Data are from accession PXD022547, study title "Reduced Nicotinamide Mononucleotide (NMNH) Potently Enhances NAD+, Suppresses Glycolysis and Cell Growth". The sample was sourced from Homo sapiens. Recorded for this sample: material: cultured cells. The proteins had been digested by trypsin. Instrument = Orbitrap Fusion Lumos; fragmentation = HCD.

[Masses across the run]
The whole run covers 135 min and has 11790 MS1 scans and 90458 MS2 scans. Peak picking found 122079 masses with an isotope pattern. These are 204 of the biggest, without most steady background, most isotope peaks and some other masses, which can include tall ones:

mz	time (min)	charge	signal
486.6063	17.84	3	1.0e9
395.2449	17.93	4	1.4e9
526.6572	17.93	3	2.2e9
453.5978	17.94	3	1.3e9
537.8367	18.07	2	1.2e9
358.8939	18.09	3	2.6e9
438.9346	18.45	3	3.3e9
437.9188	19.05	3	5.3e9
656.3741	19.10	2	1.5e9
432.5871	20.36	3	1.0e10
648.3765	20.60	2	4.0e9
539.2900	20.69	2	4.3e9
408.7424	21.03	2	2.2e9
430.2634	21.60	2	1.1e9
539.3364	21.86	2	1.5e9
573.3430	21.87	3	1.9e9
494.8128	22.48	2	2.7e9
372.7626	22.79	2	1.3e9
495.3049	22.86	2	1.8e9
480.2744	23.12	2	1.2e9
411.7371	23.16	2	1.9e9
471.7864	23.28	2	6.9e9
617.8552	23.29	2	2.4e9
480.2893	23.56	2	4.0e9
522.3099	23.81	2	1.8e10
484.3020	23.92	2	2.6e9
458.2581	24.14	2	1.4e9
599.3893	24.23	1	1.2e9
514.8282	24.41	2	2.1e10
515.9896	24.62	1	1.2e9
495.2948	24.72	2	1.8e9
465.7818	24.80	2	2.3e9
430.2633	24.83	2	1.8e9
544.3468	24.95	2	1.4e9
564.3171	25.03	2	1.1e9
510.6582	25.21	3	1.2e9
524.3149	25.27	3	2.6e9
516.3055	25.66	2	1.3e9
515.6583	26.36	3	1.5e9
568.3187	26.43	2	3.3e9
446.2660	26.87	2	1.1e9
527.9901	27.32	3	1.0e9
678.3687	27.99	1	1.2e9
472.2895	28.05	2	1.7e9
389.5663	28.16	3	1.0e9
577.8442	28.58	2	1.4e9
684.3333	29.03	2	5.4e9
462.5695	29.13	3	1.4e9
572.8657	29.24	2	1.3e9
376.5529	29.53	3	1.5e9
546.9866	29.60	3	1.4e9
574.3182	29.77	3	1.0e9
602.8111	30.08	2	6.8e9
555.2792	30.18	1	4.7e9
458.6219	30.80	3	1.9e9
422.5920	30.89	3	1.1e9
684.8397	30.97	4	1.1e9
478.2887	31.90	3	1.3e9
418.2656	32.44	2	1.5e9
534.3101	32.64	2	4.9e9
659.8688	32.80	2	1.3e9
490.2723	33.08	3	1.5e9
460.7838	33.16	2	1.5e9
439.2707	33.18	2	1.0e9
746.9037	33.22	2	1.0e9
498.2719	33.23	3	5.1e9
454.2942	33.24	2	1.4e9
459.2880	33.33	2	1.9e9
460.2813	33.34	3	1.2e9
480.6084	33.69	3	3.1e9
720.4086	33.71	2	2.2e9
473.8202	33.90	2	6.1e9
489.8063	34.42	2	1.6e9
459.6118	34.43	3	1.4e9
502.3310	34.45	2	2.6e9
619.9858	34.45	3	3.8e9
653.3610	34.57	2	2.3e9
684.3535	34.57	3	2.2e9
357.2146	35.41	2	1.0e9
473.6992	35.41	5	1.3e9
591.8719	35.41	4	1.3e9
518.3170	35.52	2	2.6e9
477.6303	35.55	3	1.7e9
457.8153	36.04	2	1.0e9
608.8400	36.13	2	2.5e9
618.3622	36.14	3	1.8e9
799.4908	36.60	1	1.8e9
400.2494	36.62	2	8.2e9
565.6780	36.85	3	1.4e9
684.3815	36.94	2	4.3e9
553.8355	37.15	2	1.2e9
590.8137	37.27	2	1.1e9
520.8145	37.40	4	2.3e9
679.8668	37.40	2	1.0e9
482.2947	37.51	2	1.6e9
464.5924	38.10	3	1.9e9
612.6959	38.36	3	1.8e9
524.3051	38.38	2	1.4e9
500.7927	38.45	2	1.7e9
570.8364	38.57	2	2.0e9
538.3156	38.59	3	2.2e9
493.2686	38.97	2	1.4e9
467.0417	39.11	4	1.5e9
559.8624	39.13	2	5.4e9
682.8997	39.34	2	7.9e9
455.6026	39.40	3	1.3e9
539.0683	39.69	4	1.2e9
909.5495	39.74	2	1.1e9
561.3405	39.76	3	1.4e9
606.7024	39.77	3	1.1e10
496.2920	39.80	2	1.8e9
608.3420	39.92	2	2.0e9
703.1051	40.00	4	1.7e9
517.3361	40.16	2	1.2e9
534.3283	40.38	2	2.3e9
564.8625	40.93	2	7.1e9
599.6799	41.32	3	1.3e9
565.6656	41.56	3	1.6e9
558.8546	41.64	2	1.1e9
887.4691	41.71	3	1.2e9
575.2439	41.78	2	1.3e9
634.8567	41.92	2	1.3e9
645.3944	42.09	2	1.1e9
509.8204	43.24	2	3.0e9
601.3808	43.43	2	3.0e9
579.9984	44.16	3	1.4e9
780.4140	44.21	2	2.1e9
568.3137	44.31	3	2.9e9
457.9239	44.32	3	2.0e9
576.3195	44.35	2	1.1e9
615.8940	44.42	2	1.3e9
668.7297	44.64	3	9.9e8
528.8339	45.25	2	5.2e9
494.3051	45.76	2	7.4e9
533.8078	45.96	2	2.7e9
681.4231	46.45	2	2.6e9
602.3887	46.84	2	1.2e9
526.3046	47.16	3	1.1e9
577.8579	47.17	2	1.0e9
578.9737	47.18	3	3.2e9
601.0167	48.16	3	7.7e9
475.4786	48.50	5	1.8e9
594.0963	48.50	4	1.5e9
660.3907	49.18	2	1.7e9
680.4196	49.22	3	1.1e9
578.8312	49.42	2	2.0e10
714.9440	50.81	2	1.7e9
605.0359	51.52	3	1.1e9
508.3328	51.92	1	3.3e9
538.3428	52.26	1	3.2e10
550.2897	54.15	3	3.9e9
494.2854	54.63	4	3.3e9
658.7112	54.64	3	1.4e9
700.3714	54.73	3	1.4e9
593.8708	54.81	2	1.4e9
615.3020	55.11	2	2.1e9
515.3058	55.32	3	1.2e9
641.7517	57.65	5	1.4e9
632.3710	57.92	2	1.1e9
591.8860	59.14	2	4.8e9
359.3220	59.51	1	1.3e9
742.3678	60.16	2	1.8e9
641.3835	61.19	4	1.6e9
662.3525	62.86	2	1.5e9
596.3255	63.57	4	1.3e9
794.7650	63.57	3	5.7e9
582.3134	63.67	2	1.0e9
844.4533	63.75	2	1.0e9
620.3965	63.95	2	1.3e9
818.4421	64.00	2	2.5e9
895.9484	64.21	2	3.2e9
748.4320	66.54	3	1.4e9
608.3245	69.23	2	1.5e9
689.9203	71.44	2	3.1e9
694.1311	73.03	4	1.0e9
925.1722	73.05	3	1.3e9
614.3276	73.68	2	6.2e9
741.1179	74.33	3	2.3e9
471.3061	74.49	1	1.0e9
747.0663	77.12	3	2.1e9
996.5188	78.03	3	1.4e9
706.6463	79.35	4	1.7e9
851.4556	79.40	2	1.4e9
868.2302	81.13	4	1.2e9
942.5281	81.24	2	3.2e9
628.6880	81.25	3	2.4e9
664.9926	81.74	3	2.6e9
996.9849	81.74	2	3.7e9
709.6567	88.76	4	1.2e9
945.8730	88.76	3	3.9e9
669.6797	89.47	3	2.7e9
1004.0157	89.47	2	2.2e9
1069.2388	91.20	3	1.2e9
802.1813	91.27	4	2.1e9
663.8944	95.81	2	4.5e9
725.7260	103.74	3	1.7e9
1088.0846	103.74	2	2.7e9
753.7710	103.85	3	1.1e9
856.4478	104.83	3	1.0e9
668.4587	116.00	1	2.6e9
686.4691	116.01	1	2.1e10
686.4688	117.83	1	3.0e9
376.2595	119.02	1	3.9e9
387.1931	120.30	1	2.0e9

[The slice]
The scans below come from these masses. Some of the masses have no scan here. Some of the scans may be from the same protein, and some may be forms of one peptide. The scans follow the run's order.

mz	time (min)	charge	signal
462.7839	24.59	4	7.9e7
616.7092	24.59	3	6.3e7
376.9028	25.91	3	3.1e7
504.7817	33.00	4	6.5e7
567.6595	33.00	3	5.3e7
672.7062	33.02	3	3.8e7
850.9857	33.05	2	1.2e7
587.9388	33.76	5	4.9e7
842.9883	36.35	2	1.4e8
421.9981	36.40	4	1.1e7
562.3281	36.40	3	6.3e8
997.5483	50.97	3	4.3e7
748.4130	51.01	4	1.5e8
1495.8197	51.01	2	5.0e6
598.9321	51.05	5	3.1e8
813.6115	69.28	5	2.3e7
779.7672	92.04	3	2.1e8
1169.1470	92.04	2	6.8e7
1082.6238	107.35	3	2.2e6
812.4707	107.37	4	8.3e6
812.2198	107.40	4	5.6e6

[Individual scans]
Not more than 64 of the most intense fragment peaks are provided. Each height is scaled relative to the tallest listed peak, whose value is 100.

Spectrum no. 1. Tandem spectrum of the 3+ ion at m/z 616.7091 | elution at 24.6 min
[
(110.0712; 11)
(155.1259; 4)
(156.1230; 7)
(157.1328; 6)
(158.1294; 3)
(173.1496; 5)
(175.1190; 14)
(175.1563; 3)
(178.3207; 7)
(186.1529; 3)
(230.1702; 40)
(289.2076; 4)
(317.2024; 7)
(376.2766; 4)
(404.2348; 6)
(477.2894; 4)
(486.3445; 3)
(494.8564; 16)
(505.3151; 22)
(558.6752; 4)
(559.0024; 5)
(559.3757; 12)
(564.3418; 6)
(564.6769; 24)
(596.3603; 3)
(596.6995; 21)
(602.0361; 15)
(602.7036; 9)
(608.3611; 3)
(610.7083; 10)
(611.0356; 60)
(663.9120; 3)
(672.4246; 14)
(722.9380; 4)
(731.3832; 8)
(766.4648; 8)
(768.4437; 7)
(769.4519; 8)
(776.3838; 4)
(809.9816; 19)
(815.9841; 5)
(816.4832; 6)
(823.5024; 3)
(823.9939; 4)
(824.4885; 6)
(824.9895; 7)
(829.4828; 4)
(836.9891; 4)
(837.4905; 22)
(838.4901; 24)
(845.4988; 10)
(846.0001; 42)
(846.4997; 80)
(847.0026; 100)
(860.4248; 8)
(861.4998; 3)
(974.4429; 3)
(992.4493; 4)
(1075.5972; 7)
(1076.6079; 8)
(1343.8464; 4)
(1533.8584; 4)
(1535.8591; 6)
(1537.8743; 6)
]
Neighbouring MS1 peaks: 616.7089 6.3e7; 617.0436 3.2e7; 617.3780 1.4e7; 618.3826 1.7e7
Ions assigned: 175.1190 y1 | 230.1702 whole tag | 289.2076 a1 | 317.2024 b1 | 404.2348 b2 | 477.2894 a3 | 486.3445 y4-NH3++ | 494.8564 y4++ | 559.3757 y5++ | 610.7083 precursor-H2O+++ | 611.0356 precursor-NH3+++ | 663.9120 y7-NH3++ | 672.4246 y7++ | 731.3832 b5 | 766.4648 y9++ | 860.4248 b6 | 1343.8464 y7
Peptide candidates:
1. [TMT6plex]-SSTPEEVK[TMT6plex]K[TMT6plex]R | very strong, 99%
From: Cofilin-1 (CFL1, P23528)

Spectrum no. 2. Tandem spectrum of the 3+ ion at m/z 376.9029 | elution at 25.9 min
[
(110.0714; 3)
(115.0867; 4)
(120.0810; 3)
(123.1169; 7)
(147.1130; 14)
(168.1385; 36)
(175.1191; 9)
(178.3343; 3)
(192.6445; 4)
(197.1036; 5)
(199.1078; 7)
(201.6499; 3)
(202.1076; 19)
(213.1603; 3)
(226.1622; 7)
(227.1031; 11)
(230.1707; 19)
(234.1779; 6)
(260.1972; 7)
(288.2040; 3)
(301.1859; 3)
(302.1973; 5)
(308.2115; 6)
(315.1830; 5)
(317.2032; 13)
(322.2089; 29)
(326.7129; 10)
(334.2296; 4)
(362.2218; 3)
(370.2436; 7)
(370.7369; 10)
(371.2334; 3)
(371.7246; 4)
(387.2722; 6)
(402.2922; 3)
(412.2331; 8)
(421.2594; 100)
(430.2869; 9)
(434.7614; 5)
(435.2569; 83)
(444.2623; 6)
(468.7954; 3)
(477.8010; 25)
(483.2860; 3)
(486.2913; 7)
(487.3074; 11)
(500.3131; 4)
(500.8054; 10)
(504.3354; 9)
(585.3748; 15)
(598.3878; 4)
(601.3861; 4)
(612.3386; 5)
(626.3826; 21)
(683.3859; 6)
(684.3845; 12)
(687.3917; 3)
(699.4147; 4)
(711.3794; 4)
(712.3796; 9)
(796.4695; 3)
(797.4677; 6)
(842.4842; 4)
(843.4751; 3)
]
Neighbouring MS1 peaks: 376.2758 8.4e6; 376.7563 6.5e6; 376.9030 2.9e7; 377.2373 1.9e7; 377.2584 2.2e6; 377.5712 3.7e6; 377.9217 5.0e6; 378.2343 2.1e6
Ions assigned: no assignments
Peptide candidates: no confident match

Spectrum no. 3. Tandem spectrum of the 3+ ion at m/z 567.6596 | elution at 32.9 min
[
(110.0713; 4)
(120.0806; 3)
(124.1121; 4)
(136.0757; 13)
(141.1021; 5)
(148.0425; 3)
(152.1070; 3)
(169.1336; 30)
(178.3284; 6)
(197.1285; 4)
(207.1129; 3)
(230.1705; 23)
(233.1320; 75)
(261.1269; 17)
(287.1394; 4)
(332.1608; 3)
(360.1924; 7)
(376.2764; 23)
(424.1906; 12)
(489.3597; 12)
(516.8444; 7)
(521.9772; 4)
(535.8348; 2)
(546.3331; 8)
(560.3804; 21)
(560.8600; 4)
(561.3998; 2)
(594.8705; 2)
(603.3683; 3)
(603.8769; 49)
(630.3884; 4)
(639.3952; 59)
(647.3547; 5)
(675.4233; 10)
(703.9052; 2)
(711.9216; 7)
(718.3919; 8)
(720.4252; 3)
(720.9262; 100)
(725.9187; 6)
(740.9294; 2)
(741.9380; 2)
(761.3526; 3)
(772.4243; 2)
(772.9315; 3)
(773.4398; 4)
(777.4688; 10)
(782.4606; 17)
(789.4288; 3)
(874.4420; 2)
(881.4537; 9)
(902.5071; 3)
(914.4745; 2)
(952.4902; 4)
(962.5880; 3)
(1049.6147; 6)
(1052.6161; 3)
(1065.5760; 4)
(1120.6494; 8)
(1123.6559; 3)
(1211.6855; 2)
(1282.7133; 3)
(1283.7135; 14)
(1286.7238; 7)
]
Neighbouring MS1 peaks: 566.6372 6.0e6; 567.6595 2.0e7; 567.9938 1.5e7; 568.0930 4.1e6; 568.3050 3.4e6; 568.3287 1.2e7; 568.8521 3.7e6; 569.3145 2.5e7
Ions assigned: 136.0757 immonium Y | 197.1285 b2-CH4SO | 230.1705 whole tag | 233.1320 a2 | 261.1269 b2 | 360.1924 b3-CH4SO | 376.2764 y1 | 424.1906 b3 | 489.3597 y2 | 516.8444 y5++ | 594.8705 y7-H2O++ | 603.3683 internal-ASSK[TMT6plex] | 603.8769 y7++ | 630.3884 y8-H2O++ | 639.3952 y8++ | 647.3547 internal-SSK[TMT6plex]D | 675.4233 y4 | 711.9216 y9-H2O++ | 720.9262 y9++ | 777.4688 y10++
Peptide candidates:
1. M[Oxidation]IYASSK[TMT6plex]DAIK[TMT6plex] | very strong, 99%
From: Cofilin-1 (CFL1, P23528) (or a close relative)

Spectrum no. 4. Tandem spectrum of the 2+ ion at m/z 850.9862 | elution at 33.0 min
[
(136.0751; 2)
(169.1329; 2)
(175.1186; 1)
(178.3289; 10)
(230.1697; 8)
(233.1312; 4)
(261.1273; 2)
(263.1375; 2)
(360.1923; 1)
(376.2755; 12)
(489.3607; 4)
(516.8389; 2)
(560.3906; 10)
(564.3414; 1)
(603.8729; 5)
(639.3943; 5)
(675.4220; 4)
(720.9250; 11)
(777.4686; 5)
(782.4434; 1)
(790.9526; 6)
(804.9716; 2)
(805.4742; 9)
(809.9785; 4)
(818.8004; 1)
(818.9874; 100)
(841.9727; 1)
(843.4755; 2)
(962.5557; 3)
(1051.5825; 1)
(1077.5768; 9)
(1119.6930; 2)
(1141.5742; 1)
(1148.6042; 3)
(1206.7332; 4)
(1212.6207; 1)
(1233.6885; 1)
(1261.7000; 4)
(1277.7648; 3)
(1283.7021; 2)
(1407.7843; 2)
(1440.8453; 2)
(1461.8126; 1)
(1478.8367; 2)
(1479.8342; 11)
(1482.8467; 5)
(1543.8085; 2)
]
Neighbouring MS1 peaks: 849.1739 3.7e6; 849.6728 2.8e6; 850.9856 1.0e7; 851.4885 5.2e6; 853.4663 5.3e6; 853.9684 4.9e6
The same neutral mass as scan 3, in a different charge state and at about the same time. Shared peaks include scan 3's y1, y2, y4, y5++, y7++, y8++, y9++ and y10++.
Ions assigned: 136.0751 immonium Y | 230.1697 whole tag | 233.1312 a2 | 261.1273 b2 | 360.1923 b3-CH4SO | 376.2755 y1 | 489.3607 y2 | 516.8389 y5++ | 560.3906 y3 | 603.8729 y7++ | 639.3943 y8++ | 675.4220 y4 | 720.9250 y9++ | 777.4686 y10++ | 818.9874 precursor-CH4SO++ | 841.9727 precursor-H2O++ | 1077.5768 b8-CH4SO | 1119.6930 y6 | 1141.5742 b8 | 1206.7332 y7 | 1212.6207 b9 | 1261.7000 b10-CH4SO | 1277.7648 y8 | 1440.8453 y9
Peptide candidates:
1. M[Oxidation]IYASSK[TMT6plex]DAIK[TMT6plex] | very strong, 99%
From: Cofilin-1 (CFL1, P23528) (or a close relative)

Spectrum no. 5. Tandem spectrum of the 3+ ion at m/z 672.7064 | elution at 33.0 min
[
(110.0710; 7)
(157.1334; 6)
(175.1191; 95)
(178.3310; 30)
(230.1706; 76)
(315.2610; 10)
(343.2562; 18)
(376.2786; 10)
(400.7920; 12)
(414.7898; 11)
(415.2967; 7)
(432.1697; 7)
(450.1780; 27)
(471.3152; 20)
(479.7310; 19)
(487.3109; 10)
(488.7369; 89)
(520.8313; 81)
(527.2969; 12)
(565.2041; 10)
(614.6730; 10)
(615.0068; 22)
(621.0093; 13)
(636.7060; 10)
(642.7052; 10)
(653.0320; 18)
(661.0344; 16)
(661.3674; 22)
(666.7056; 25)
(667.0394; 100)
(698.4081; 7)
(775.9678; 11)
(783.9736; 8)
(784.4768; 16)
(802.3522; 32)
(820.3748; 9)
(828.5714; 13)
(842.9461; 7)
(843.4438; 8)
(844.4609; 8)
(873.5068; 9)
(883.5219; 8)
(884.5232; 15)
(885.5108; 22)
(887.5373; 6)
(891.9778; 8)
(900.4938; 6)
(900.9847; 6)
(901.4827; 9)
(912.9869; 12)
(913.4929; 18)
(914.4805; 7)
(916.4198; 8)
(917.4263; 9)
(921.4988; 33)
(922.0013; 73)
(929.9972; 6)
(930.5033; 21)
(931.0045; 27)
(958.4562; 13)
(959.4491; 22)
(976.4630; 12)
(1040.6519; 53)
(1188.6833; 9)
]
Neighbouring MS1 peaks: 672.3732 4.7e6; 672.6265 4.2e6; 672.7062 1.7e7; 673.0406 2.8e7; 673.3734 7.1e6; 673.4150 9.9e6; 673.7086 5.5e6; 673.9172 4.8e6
Ions assigned: 175.1191 y1 | 230.1706 whole tag | 315.2610 a1 | 343.2562 b1 | 414.7898 b3++ | 432.1697 y3-H2O | 450.1780 y3 | 471.3152 b2 | 479.7310 y8-H2O++ | 488.7369 y8++ | 520.8313 b5++ | 565.2041 y4 | 666.7056 precursor-H2O+++ | 667.0394 precursor-NH3+++ | 698.4081 internal-QK[TMT6plex]PN[Deamidated] | 783.9736 b10++ | 828.5714 b3 | 912.9869 b12-NH3++ | 913.4929 b12-NH3++ isotope | 921.4988 b12++ | 922.0013 b12++ isotope | 958.4562 y8-H2O | 976.4630 y8 | 1040.6519 b5
Peptide candidates:
1. [TMT6plex]-LQK[TMT6plex]PN[Deamidated]AAIRDC[Carbamidomethyl]DR | very strong, 99%
From: Hsc70-interacting protein (ST13, P50502) (or a close relative)

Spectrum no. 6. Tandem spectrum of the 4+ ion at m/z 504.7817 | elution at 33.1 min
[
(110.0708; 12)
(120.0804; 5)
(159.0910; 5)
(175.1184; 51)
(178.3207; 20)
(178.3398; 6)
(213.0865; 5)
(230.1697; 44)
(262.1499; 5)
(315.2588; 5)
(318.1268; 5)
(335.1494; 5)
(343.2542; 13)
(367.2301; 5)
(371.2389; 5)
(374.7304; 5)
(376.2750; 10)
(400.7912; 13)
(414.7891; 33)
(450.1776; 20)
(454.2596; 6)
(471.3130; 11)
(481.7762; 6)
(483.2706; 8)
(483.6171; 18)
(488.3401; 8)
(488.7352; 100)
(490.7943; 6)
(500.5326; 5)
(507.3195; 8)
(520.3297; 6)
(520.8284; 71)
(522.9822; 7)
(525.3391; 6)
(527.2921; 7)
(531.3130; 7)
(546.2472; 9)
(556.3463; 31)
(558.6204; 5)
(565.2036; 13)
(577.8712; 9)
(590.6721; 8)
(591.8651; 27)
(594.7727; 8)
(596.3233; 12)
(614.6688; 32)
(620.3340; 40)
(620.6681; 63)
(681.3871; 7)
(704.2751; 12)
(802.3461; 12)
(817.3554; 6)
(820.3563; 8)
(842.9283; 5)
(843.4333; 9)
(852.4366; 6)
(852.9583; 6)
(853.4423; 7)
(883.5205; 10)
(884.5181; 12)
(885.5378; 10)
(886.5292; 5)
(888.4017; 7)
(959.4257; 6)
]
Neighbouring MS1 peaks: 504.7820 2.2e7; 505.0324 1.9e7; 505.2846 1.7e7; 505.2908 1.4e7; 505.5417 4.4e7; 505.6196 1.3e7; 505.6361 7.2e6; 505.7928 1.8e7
Same neutral mass as scan 5, at another charge and at about the same time. Recurring here: that scan's b1, b2, b3++, b5++, y1, y3, y4 and y8++.
Ions assigned: 175.1184 y1 | 213.0865 internal-PN[Deamidated] | 230.1697 whole tag | 315.2588 a1 | 343.2542 b1 | 414.7891 b3++ | 450.1776 y3 | 471.3130 b2 | 488.7352 y8++ | 520.8284 b5++ | 522.9822 b10+++ | 546.2472 y9++ | 556.3463 b6++ | 558.6204 y12+++ | 565.2036 y4 | 591.8651 b7++ | 594.7727 y10++ | 614.6688 b12+++ | 704.2751 y5-NH3 | 817.3554 y6-NH3 | 888.4017 y7-NH3 | 959.4257 y8-NH3
Peptide candidates:
1. [TMT6plex]-LQK[TMT6plex]PN[Deamidated]AAIRDC[Carbamidomethyl]DR | very strong, 99%
From: Hsc70-interacting protein (ST13, P50502) (or a close relative)

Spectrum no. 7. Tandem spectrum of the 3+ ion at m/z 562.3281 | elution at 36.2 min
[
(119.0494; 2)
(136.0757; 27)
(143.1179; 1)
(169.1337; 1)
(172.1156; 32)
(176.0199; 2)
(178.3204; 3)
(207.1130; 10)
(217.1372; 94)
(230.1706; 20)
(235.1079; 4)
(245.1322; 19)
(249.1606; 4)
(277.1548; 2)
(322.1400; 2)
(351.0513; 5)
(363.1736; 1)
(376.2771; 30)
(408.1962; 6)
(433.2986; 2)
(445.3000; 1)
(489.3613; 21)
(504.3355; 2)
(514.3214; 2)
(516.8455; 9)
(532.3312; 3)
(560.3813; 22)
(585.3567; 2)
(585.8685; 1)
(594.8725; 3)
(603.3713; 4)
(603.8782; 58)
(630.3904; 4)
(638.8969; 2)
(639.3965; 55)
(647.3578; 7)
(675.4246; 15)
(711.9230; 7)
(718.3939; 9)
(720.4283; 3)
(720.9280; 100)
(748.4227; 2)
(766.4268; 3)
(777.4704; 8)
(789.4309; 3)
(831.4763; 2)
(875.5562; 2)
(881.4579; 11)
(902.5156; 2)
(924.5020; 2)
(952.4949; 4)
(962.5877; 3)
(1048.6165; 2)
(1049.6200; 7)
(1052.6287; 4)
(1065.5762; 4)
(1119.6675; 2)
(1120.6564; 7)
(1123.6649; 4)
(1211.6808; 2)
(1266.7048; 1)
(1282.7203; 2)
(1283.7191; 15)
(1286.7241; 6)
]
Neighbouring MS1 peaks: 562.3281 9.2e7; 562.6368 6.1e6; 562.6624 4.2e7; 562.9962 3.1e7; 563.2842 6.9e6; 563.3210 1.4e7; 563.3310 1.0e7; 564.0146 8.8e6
Relative to scan 3, this peptide measures about 15.99 Da lighter. The peaks in common include that scan's y1, y2, y4, y5++, y7++, y8++, y9++ and y10++. Shifted by that mass: scan 3's b2 to 245.1322, b3 to 408.1962.
Ions assigned: 136.0757 immonium Y | 207.1130 internal-YA-CO | 217.1372 a2 | 230.1706 whole tag | 235.1079 internal-YA | 245.1322 b2 | 249.1606 internal-IY-CO | 277.1548 internal-IY | 322.1400 internal-YAS | 376.2771 y1 | 408.1962 b3 | 445.3000 internal-SK[TMT6plex] | 489.3613 y2 | 514.3214 internal-SSK[TMT6plex]-H2O | 516.8455 y5++ | 532.3312 internal-SSK[TMT6plex] | 594.8725 y7-H2O++ | 603.3713 internal-ASSK[TMT6plex] | 603.8782 y7++ | 630.3904 y8-H2O++ | 639.3965 y8++ | 647.3578 internal-SSK[TMT6plex]D | 675.4246 y4 | 711.9230 y9-H2O++ | 720.9280 y9++ | 777.4704 y10++
Peptide candidates:
1. MIYASSK[TMT6plex]DAIK[TMT6plex] | very strong, 99%
From: Cofilin-1 (CFL1, P23528) (or a close relative)

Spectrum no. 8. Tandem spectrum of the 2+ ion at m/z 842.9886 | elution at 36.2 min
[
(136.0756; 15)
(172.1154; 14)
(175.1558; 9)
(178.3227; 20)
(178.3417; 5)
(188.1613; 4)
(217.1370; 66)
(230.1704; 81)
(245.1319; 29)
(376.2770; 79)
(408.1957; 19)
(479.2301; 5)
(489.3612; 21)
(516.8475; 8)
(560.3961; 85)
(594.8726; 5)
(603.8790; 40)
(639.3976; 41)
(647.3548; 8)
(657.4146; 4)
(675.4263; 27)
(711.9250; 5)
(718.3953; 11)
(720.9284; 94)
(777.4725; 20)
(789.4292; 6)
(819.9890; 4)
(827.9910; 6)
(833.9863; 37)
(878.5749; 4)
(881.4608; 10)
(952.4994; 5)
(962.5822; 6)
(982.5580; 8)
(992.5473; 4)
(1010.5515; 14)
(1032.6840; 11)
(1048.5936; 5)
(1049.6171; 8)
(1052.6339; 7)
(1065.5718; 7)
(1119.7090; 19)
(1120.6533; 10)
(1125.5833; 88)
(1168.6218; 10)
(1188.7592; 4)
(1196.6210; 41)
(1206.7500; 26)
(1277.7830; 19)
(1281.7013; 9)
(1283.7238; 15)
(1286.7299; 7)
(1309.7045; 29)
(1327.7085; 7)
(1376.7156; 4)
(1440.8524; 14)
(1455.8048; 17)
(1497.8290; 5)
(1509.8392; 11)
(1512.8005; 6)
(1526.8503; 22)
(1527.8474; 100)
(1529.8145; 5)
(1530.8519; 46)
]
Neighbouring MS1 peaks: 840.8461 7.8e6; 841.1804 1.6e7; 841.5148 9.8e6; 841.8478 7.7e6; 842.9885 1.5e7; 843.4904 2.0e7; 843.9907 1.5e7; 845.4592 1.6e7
The same neutral mass as scan 7, at another charge and at about the same time. The peaks in common include scan 7's y1, y2, y4, y5++, y7++, y8++, y9++ and y10++.
Ions assigned: 136.0756 immonium Y | 217.1370 a2 | 230.1704 whole tag | 245.1319 b2 | 376.2770 y1 | 408.1957 b3 | 479.2301 b4 | 489.3612 y2 | 516.8475 y5++ | 560.3961 y3 | 594.8726 y7-H2O++ | 603.8790 y7++ | 639.3976 y8++ | 647.3548 internal-SSK[TMT6plex]D | 657.4146 y4-H2O | 675.4263 y4 | 711.9250 y9-H2O++ | 720.9284 y9++ | 777.4725 y10++ | 833.9863 precursor-H2O++ | 982.5580 a7 | 992.5473 b7-H2O | 1010.5515 b7 | 1032.6840 y5 | 1119.7090 y6 | 1125.5833 b8 | 1168.6218 a9 | 1196.6210 b9 | 1206.7500 y7 | 1277.7830 y8 | 1309.7045 b10 | 1440.8524 y9
Peptide candidates:
1. MIYASSK[TMT6plex]DAIK[TMT6plex] | very strong, 99%
From: Cofilin-1 (CFL1, P23528) (or a close relative)

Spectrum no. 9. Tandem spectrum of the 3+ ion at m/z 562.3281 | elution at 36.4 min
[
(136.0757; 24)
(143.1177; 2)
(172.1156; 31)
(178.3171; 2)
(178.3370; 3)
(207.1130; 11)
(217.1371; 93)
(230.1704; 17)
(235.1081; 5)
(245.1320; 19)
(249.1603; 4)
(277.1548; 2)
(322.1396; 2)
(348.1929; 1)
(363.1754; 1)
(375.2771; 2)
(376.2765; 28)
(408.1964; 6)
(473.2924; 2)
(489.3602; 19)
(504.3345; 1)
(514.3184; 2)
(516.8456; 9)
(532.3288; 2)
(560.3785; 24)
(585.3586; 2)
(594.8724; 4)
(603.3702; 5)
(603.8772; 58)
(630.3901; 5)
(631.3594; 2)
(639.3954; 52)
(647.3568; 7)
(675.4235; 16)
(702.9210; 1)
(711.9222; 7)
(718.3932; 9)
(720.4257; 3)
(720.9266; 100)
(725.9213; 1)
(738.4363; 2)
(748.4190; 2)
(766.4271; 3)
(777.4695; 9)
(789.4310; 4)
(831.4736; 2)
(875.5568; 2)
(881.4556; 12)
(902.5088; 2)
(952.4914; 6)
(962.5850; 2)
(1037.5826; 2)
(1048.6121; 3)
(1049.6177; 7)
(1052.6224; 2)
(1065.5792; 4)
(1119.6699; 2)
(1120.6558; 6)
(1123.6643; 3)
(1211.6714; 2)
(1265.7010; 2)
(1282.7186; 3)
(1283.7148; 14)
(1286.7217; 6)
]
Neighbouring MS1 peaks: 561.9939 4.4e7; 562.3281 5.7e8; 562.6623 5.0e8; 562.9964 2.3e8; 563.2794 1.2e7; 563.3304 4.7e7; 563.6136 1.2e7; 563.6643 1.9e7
The same precursor as scan 7 and at about the same time. Recurring here: that scan's y1, y2, y4, y5++, y7++, y8++, y9++ and y10++.
Ions assigned: 136.0757 immonium Y | 207.1130 internal-YA-CO | 217.1371 a2 | 230.1704 whole tag | 235.1081 internal-YA | 245.1320 b2 | 249.1603 internal-IY-CO | 277.1548 internal-IY | 322.1396 internal-YAS | 348.1929 internal-IYA | 376.2765 y1 | 408.1964 b3 | 473.2924 internal-K[TMT6plex]D | 489.3602 y2 | 514.3184 internal-SSK[TMT6plex]-H2O | 516.8456 y5++ | 532.3288 internal-SSK[TMT6plex] | 594.8724 y7-H2O++ | 603.3702 internal-ASSK[TMT6plex] | 603.8772 y7++ | 630.3901 y8-H2O++ | 631.3594 internal-SK[TMT6plex]DA | 639.3954 y8++ | 647.3568 internal-SSK[TMT6plex]D | 675.4235 y4 | 711.9222 y9-H2O++ | 720.9266 y9++ | 777.4695 y10++
Peptide candidates:
1. MIYASSK[TMT6plex]DAIK[TMT6plex] | very strong, 99%
From: Cofilin-1 (CFL1, P23528) (or a close relative)

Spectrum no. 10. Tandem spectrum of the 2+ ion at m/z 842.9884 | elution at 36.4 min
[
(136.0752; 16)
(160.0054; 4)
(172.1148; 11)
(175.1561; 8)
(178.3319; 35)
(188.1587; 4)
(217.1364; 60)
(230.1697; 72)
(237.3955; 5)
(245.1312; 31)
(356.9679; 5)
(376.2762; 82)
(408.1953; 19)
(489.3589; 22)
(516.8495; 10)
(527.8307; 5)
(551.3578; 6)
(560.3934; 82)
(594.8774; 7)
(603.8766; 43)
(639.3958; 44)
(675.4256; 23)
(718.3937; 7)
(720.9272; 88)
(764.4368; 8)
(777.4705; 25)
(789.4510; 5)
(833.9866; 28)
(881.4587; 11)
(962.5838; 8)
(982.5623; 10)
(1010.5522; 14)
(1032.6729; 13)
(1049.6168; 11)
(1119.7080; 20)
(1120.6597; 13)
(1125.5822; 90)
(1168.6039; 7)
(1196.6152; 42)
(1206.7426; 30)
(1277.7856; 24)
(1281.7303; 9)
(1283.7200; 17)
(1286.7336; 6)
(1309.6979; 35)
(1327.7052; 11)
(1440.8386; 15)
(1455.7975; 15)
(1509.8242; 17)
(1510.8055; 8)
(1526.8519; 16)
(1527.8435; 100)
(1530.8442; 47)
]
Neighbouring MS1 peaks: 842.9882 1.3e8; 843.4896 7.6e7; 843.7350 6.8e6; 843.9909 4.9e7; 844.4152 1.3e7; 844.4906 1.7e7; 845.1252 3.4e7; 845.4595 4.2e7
Same neutral mass as scan 7, at another charge and at about the same time. Recurring here: that scan's y1, y2, y4, y5++, y7++, y8++, y9++ and y10++.
Ions assigned: 136.0752 immonium Y | 217.1364 a2 | 230.1697 whole tag | 245.1312 b2 | 376.2762 y1 | 408.1953 b3 | 489.3589 y2 | 516.8495 y5++ | 551.3578 y6-H2O++ | 560.3934 y3 | 594.8774 y7-H2O++ | 603.8766 y7++ | 639.3958 y8++ | 675.4256 y4 | 720.9272 y9++ | 777.4705 y10++ | 833.9866 precursor-H2O++ | 982.5623 a7 | 1010.5522 b7 | 1032.6729 y5 | 1119.7080 y6 | 1125.5822 b8 | 1196.6152 b9 | 1206.7426 y7 | 1277.7856 y8 | 1309.6979 b10 | 1440.8386 y9
Peptide candidates:
1. MIYASSK[TMT6plex]DAIK[TMT6plex] | very strong, 99%
From: Cofilin-1 (CFL1, P23528) (or a close relative)

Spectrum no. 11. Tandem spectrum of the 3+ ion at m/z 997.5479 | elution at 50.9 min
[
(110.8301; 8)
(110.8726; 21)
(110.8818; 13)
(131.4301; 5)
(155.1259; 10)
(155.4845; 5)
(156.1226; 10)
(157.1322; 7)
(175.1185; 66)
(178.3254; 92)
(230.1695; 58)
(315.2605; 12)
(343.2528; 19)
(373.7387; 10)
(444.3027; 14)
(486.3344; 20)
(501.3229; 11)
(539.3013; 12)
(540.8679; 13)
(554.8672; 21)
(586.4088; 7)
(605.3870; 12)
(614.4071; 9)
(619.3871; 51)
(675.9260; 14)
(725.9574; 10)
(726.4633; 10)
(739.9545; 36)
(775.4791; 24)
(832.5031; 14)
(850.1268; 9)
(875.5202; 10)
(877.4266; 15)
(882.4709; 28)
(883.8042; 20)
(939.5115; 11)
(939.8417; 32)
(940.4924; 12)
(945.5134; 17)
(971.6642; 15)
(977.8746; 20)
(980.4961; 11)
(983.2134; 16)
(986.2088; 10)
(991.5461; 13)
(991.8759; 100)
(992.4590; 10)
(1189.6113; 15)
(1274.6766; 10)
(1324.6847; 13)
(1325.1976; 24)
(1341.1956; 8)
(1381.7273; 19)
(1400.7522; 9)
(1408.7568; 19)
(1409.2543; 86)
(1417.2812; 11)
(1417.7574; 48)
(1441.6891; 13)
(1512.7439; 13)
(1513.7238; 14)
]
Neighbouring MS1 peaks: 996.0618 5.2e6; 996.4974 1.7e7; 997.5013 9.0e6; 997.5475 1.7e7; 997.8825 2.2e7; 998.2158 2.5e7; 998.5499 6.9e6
Ions assigned: 175.1185 y1 | 230.1695 whole tag | 315.2605 a1 | 343.2528 b1 | 373.7387 y4++ | 444.3027 b2 | 486.3344 b5++ | 501.3229 b3 | 554.8672 b6++ | 586.4088 a4 | 614.4071 b4 | 619.3871 b7++ | 675.9260 b8++ | 739.9545 b9++ | 775.4791 b10++ | 832.5031 b11++ | 875.5202 y5 | 877.4266 y12++ | 971.6642 b5 | 991.5461 precursor-H2O+++ | 991.8759 precursor-NH3+++ | 1324.6847 y18++ | 1325.1976 y18++ isotope | 1408.7568 b18++ | 1441.6891 y9 | 1512.7439 y10
Peptide candidates:
1. [TMT6plex]-LTGIK[TMT6plex]HELQANC[Carbamidomethyl]YEEVK[TMT6plex]DR | very strong, 99%
From: Cofilin-1 (CFL1, P23528)

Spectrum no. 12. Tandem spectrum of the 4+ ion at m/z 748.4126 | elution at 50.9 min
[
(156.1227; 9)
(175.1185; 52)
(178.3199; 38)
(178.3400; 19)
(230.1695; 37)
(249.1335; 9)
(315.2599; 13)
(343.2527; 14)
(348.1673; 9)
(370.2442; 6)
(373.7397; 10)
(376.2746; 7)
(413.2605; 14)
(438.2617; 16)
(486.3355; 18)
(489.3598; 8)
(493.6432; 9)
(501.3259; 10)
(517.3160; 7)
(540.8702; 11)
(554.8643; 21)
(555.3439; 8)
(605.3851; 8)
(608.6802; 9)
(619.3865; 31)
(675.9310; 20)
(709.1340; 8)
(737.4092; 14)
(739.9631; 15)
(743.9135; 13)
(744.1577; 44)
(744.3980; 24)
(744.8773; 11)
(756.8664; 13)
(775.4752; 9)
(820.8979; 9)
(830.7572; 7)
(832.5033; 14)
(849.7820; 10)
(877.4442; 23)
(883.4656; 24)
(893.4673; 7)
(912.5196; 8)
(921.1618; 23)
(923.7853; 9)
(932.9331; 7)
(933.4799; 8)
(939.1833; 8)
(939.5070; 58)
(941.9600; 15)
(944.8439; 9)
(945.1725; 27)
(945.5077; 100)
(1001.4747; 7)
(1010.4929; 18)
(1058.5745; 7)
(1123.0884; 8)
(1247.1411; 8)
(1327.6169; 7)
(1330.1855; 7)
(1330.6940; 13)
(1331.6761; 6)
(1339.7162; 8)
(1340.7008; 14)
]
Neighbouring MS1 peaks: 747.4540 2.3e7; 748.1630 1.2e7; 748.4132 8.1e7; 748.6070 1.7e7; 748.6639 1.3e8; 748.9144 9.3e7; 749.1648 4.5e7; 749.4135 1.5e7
The same neutral mass as scan 11, at another charge and at about the same time. Recurring here: that scan's b7++, b8++, b9++, b10++, b11++, y1, y4++ and y12++.
Ions assigned: 175.1185 y1 | 230.1695 whole tag | 315.2599 a1 | 343.2527 b1 | 370.2442 b6+++ | 373.7397 y4++ | 413.2605 b7+++ | 438.2617 y5++ | 486.3355 b5++ | 493.6432 b9+++ | 501.3259 b3 | 517.3160 b10+++ | 554.8643 b6++ | 555.3439 b11+++ | 608.6802 b12+++ | 619.3865 b7++ | 675.9310 b8++ | 739.9631 b9++ | 743.9135 precursor-H2O++++ | 744.1577 precursor-NH3++++ | 756.8664 y10++ | 775.4752 b10++ | 820.8979 y11++ | 832.5033 b11++ | 849.7820 y17+++ | 877.4442 y12++ | 883.4656 y18+++ | 912.5196 b12++ | 939.5070 b18+++ | 941.9600 y13++ | 1001.4747 y14-H2O++ | 1010.4929 y14++ | 1058.5745 b14++ | 1123.0884 b15++
Peptide candidates:
1. [TMT6plex]-LTGIK[TMT6plex]HELQANC[Carbamidomethyl]YEEVK[TMT6plex]DR | very strong, 99%
From: Cofilin-1 (CFL1, P23528)

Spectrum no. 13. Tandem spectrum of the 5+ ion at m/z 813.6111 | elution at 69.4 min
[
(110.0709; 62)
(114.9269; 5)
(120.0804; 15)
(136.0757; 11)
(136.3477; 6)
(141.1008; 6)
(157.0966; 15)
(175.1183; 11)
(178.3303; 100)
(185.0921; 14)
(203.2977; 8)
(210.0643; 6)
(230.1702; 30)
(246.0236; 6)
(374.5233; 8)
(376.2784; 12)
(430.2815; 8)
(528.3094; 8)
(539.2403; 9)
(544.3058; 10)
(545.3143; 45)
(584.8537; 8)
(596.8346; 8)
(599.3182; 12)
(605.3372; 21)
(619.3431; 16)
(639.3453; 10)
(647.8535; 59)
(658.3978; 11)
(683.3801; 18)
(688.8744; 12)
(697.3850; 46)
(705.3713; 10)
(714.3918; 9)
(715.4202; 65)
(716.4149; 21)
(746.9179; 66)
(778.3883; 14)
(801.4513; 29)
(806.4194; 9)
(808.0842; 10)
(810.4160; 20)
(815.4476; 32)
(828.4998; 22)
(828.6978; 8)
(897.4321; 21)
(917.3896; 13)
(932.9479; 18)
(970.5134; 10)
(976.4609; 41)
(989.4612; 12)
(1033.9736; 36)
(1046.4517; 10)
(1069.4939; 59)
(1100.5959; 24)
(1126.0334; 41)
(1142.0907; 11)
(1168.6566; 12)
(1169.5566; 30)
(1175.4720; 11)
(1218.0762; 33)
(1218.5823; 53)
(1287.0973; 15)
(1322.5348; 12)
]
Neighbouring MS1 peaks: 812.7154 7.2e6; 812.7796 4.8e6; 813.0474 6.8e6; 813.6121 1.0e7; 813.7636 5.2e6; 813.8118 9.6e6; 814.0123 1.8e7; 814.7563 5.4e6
Ions assigned: 110.0709 immonium H | 120.0804 immonium F | 136.0757 immonium Y | 157.0966 internal-GV | 175.1183 y1 | 185.0921 internal-PS | 230.1702 whole tag | 430.2815 b2 | 539.2403 y4 | 545.3143 b3 | 605.3372 b16+++ | 619.3431 b10++ | 639.3453 b11-NH3++ | 647.8535 b11++ | 658.3978 b4 | 688.8744 b12-NH3++ | 697.3850 b12++ | 715.4202 b5 | 746.9179 b13++ | 815.4476 b14++ | 828.4998 b6 | 897.4321 y12++ | 917.3896 y7 | 932.9479 y13++ | 976.4609 y14++ | 1033.9736 y15++ | 1046.4517 y8 | 1069.4939 y16++ | 1100.5959 b9 | 1126.0334 y17++ | 1169.5566 y18++ | 1175.4720 y9 | 1218.0762 y19++ | 1218.5823 y19++ isotope | 1322.5348 y10
Peptide candidates:
1. [TMT6plex]-TVDLGLTGNHGVVHPSLADSANK[TMT6plex]FEENTYC[Carbamidomethyl]FGR | very strong, 99%
From: Complex I assembly factor ACAD9, mitochondrial (ACAD9, Q9H845)

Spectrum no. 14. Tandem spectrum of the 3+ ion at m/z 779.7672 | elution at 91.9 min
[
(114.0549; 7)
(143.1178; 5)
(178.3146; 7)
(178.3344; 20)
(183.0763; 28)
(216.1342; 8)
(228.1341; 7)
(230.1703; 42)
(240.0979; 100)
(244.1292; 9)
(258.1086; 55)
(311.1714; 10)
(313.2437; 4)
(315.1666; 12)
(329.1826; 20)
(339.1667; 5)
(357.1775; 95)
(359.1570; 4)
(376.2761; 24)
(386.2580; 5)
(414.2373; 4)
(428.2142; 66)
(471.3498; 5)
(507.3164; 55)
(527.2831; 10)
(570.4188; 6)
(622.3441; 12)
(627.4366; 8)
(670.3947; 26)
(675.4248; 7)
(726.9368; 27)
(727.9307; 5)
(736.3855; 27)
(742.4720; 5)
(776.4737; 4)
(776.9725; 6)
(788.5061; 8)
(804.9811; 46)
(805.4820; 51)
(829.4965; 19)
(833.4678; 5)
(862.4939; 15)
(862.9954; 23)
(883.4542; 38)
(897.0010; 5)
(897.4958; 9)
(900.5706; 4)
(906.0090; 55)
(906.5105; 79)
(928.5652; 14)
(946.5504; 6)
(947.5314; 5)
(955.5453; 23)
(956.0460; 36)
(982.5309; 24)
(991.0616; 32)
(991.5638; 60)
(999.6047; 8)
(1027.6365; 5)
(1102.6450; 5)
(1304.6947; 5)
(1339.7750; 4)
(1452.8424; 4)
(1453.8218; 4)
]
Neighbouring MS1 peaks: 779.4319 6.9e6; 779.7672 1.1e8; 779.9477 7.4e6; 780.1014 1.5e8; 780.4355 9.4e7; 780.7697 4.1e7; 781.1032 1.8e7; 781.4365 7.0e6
Ions assigned: 114.0549 b1 | 183.0763 b2-H2O | 228.1341 internal-GVA | 230.1703 whole tag | 240.0979 b3-H2O | 244.1292 internal-SGV | 258.1086 b3 | 315.1666 internal-SGVA | 329.1826 a4 | 339.1667 b4-H2O | 357.1775 b4 | 359.1570 internal-VSDG | 376.2761 y1 | 428.2142 b5 | 471.3498 internal-IK[TMT6plex] | 507.3164 y2 | 527.2831 b6 | 570.4188 internal-VIK[TMT6plex] | 622.3441 y3 | 627.4366 internal-GVIK[TMT6plex] | 670.3947 y7++ | 726.9368 y8++ | 727.9307 b13++ | 736.3855 y4 | 776.4737 y9++ | 776.9725 y9++ isotope | 804.9811 y10++ | 805.4820 y10++ isotope | 862.4939 y11++ | 862.9954 y11++ isotope | 883.4542 y5 | 897.0010 y12-H2O++ | 897.4958 y12-NH3++ | 906.0090 y12++ | 906.5105 y12++ isotope | 955.5453 y13++ | 956.0460 y13++ isotope | 982.5309 y6 | 991.0616 y14++ | 991.5638 y14++ isotope | 1339.7750 y7
Peptide candidates:
1. [Acetyl]-ASGVAVSDGVIK[TMT6plex]VFNDMK[TMT6plex] | very strong, 99%
From: Cofilin-1 (CFL1, P23528)

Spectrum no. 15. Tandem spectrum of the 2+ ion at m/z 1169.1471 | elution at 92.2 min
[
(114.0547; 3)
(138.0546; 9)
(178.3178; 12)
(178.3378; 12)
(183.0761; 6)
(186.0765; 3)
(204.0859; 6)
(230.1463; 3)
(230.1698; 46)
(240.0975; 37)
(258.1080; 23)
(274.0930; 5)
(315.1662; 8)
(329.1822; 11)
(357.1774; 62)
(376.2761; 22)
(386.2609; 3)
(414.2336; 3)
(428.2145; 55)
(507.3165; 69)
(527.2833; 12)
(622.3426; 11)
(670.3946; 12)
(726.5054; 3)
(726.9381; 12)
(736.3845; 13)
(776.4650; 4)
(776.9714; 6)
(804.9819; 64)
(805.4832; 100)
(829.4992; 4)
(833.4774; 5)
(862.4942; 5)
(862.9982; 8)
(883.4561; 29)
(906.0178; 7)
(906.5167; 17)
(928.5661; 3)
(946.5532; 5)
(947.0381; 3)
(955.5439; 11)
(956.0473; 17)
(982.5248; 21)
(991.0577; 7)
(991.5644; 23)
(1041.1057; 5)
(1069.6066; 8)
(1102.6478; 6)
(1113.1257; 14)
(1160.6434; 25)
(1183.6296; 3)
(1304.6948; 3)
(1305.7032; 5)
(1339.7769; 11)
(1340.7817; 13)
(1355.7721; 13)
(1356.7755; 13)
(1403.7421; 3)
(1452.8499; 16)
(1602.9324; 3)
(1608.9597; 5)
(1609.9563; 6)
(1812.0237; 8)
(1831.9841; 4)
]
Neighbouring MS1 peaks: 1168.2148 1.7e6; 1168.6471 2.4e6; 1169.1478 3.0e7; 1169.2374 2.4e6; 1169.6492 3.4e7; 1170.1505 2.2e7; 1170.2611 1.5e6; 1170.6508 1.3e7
The same neutral mass as scan 14, in a different charge state and at about the same time. Recurring here: scan 14's y6, y7, y9++, y10++, y11++, y12++, y13++ and y14++.
Ions assigned: 114.0547 b1 | 183.0761 b2-H2O | 230.1698 whole tag | 240.0975 b3-H2O | 258.1080 b3 | 315.1662 internal-SGVA | 329.1822 a4 | 357.1774 b4 | 376.2761 y1 | 428.2145 b5 | 507.3165 y2 | 527.2833 b6 | 622.3426 y3 | 736.3845 y4 | 776.4650 y9++ | 776.9714 y9++ isotope | 804.9819 y10++ | 805.4832 y10++ isotope | 862.4942 y11++ | 862.9982 y11++ isotope | 883.4561 y5 | 906.0178 y12++ | 947.0381 y13-NH3++ | 955.5439 y13++ | 956.0473 y13++ isotope | 982.5248 y6 | 991.0577 y14++ | 1160.6434 precursor-NH3++ | 1339.7769 y7 | 1340.7817 y7 isotope | 1355.7721 b12 | 1356.7755 b12 isotope | 1452.8499 y8 | 1608.9597 y10 | 1609.9563 y10 isotope
Peptide candidates:
1. [Acetyl]-ASGVAVSDGVIK[TMT6plex]VFNDMK[TMT6plex] | very strong, 99%
From: Cofilin-1 (CFL1, P23528)

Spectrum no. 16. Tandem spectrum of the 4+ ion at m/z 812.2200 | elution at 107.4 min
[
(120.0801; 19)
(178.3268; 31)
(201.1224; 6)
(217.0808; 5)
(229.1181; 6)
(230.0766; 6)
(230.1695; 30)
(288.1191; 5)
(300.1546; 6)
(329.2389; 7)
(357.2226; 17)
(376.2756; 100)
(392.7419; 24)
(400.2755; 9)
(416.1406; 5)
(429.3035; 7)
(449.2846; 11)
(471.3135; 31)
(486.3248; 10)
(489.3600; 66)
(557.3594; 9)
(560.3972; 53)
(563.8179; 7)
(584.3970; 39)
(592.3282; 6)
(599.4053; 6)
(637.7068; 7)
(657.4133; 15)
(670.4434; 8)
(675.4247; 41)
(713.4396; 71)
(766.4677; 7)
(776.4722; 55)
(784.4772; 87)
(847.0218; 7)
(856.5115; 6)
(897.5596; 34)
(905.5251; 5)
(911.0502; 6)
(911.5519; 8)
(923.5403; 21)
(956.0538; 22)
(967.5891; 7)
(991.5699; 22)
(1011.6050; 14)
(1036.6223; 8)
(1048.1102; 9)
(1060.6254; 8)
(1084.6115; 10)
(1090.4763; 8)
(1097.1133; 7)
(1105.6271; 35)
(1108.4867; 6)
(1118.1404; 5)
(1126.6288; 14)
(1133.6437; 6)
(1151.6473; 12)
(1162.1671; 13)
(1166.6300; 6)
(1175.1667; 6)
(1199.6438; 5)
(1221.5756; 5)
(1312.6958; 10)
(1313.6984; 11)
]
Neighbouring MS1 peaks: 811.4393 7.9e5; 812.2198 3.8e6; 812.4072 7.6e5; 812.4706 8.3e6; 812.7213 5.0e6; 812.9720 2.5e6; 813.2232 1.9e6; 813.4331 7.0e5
Ions assigned: 120.0801 immonium F | 201.1224 internal-ID-CO | 217.0808 internal-TD | 229.1181 internal-ID | 230.0766 internal-ND | 230.1695 whole tag | 288.1191 internal-TDA | 300.1546 internal-GEL | 329.2389 b1 | 376.2756 y1 | 400.2755 b2 | 416.1406 internal-NDGE | 429.3035 internal-K[TMT6plex]A | 471.3135 b3 | 486.3248 internal-QK[TMT6plex] | 489.3600 y2 | 557.3594 internal-QK[TMT6plex]A | 560.3972 y3 | 584.3970 b4 | 599.4053 internal-LQK[TMT6plex] | 657.4133 y4-H2O | 670.4434 internal-LQK[TMT6plex]A | 675.4247 y4 | 713.4396 b5 | 766.4677 b6-H2O | 776.4722 y5 | 784.4772 b6 | 847.0218 y11++ | 897.5596 b7 | 905.5251 y6-H2O | 911.0502 y12++ | 911.5519 y12++ isotope | 923.5403 y6 | 956.0538 b14++ | 967.5891 y13++ | 991.5699 b15++ | 1011.6050 b8 | 1036.6223 y7 | 1048.1102 b16++ | 1060.6254 y15++ | 1097.1133 b17-NH3++ | 1105.6271 b17++ | 1118.1404 y16++ | 1126.6288 b9 | 1133.6437 y8-H2O | 1151.6473 y8 | 1162.1671 b18++ | 1166.6300 b10-NH3 | 1175.1667 y17++ | 1312.6958 b11 | 1313.6984 b11 isotope
Peptide candidates:
1. [TMT6plex]-VAAIEALNDGELQK[TMT6plex]AIDLFTDAIK[TMT6plex] | very strong, 99%
From: Hsc70-interacting protein (ST13, P50502) (or a close relative)

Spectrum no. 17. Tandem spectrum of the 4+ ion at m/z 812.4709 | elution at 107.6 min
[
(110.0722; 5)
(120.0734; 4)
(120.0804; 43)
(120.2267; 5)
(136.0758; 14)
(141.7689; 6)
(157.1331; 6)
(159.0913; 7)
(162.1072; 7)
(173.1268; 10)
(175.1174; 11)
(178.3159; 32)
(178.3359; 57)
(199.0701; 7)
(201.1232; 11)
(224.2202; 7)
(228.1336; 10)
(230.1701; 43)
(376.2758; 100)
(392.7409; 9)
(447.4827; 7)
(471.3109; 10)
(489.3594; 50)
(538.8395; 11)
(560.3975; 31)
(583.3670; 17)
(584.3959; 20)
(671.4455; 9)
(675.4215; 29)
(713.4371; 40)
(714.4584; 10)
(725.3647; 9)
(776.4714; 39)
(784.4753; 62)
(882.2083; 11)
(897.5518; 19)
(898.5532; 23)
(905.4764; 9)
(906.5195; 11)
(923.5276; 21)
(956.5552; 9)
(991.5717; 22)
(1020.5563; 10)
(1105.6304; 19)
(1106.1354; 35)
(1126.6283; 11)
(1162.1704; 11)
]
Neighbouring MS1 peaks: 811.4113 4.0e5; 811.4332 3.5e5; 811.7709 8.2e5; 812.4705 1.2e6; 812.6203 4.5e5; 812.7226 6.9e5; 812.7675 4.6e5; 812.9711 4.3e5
Ions assigned: 120.0804 immonium F | 228.1336 internal-LN | 230.1701 whole tag | 376.2758 y1 | 471.3109 b3 | 489.3594 y2 | 560.3975 y3 | 584.3959 b4 | 675.4215 y4 | 713.4371 b5 | 776.4714 y5 | 784.4753 b6 | 897.5518 b7 | 898.5532 b7 isotope | 906.5195 y6-NH3 | 923.5276 y6 | 991.5717 b15++ | 1105.6304 b17++ | 1106.1354 b17++ isotope | 1126.6283 b9 | 1162.1704 b18++
Peptide candidates:
1. [TMT6plex]-VAAIEALNDGELQK[TMT6plex]AIDLFTDAIK[TMT6plex] selected as M+1 | very strong, 99%
From: Hsc70-interacting protein (ST13, P50502) (or a close relative)

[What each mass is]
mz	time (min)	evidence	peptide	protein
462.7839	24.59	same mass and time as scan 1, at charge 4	[TMT6plex]-SSTPEEVK[TMT6plex]K[TMT6plex]R	CFL1
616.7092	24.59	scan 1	[TMT6plex]-SSTPEEVK[TMT6plex]K[TMT6plex]R	CFL1
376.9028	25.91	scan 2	unknown	-
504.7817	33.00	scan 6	[TMT6plex]-LQK[TMT6plex]PN[Deamidated]AAIRDC[Carbamidomethyl]DR	ST13 (or a close relative)
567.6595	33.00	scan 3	M[Oxidation]IYASSK[TMT6plex]DAIK[TMT6plex]	CFL1 (or a close relative)
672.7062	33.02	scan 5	[TMT6plex]-LQK[TMT6plex]PN[Deamidated]AAIRDC[Carbamidomethyl]DR	ST13 (or a close relative)
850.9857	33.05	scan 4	M[Oxidation]IYASSK[TMT6plex]DAIK[TMT6plex]	CFL1 (or a close relative)
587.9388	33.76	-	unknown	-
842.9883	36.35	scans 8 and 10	MIYASSK[TMT6plex]DAIK[TMT6plex]	CFL1 (or a close relative)
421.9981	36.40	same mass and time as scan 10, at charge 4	MIYASSK[TMT6plex]DAIK[TMT6plex]	CFL1 (or a close relative)
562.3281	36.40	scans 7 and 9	MIYASSK[TMT6plex]DAIK[TMT6plex]	CFL1 (or a close relative)
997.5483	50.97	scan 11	[TMT6plex]-LTGIK[TMT6plex]HELQANC[Carbamidomethyl]YEEVK[TMT6plex]DR	CFL1
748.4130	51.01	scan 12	[TMT6plex]-LTGIK[TMT6plex]HELQANC[Carbamidomethyl]YEEVK[TMT6plex]DR	CFL1
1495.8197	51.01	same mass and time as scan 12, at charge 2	[TMT6plex]-LTGIK[TMT6plex]HELQANC[Carbamidomethyl]YEEVK[TMT6plex]DR	CFL1
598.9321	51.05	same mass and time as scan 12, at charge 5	[TMT6plex]-LTGIK[TMT6plex]HELQANC[Carbamidomethyl]YEEVK[TMT6plex]DR	CFL1
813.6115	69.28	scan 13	[TMT6plex]-TVDLGLTGNHGVVHPSLADSANK[TMT6plex]FEENTYC[Carbamidomethyl]FGR	ACAD9
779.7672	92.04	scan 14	[Acetyl]-ASGVAVSDGVIK[TMT6plex]VFNDMK[TMT6plex]	CFL1
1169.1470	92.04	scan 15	[Acetyl]-ASGVAVSDGVIK[TMT6plex]VFNDMK[TMT6plex]	CFL1
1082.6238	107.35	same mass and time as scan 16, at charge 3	[TMT6plex]-VAAIEALNDGELQK[TMT6plex]AIDLFTDAIK[TMT6plex]	ST13 (or a close relative)
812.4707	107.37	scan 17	[TMT6plex]-VAAIEALNDGELQK[TMT6plex]AIDLFTDAIK[TMT6plex] selected as M+1	ST13 (or a close relative)
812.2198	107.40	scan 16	[TMT6plex]-VAAIEALNDGELQK[TMT6plex]AIDLFTDAIK[TMT6plex]	ST13 (or a close relative)

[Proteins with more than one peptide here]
- Scans 1, 3, 4, 7, 8, 9, 10, 11, 12, 14 and 15: 4 peptides of Cofilin-1 (CFL1, P23528). These scans cover residues 2-19, 23-32, 115-125 and 128-146 of its 166 residues. 1 of the peptides could also come from a close relative.
- Scans 5, 6, 16 and 17: 2 peptides of Hsc70-interacting protein (ST13, P50502). These scans cover residues 119-142 and 161-173 of its 369 residues. Each could also come from a close relative.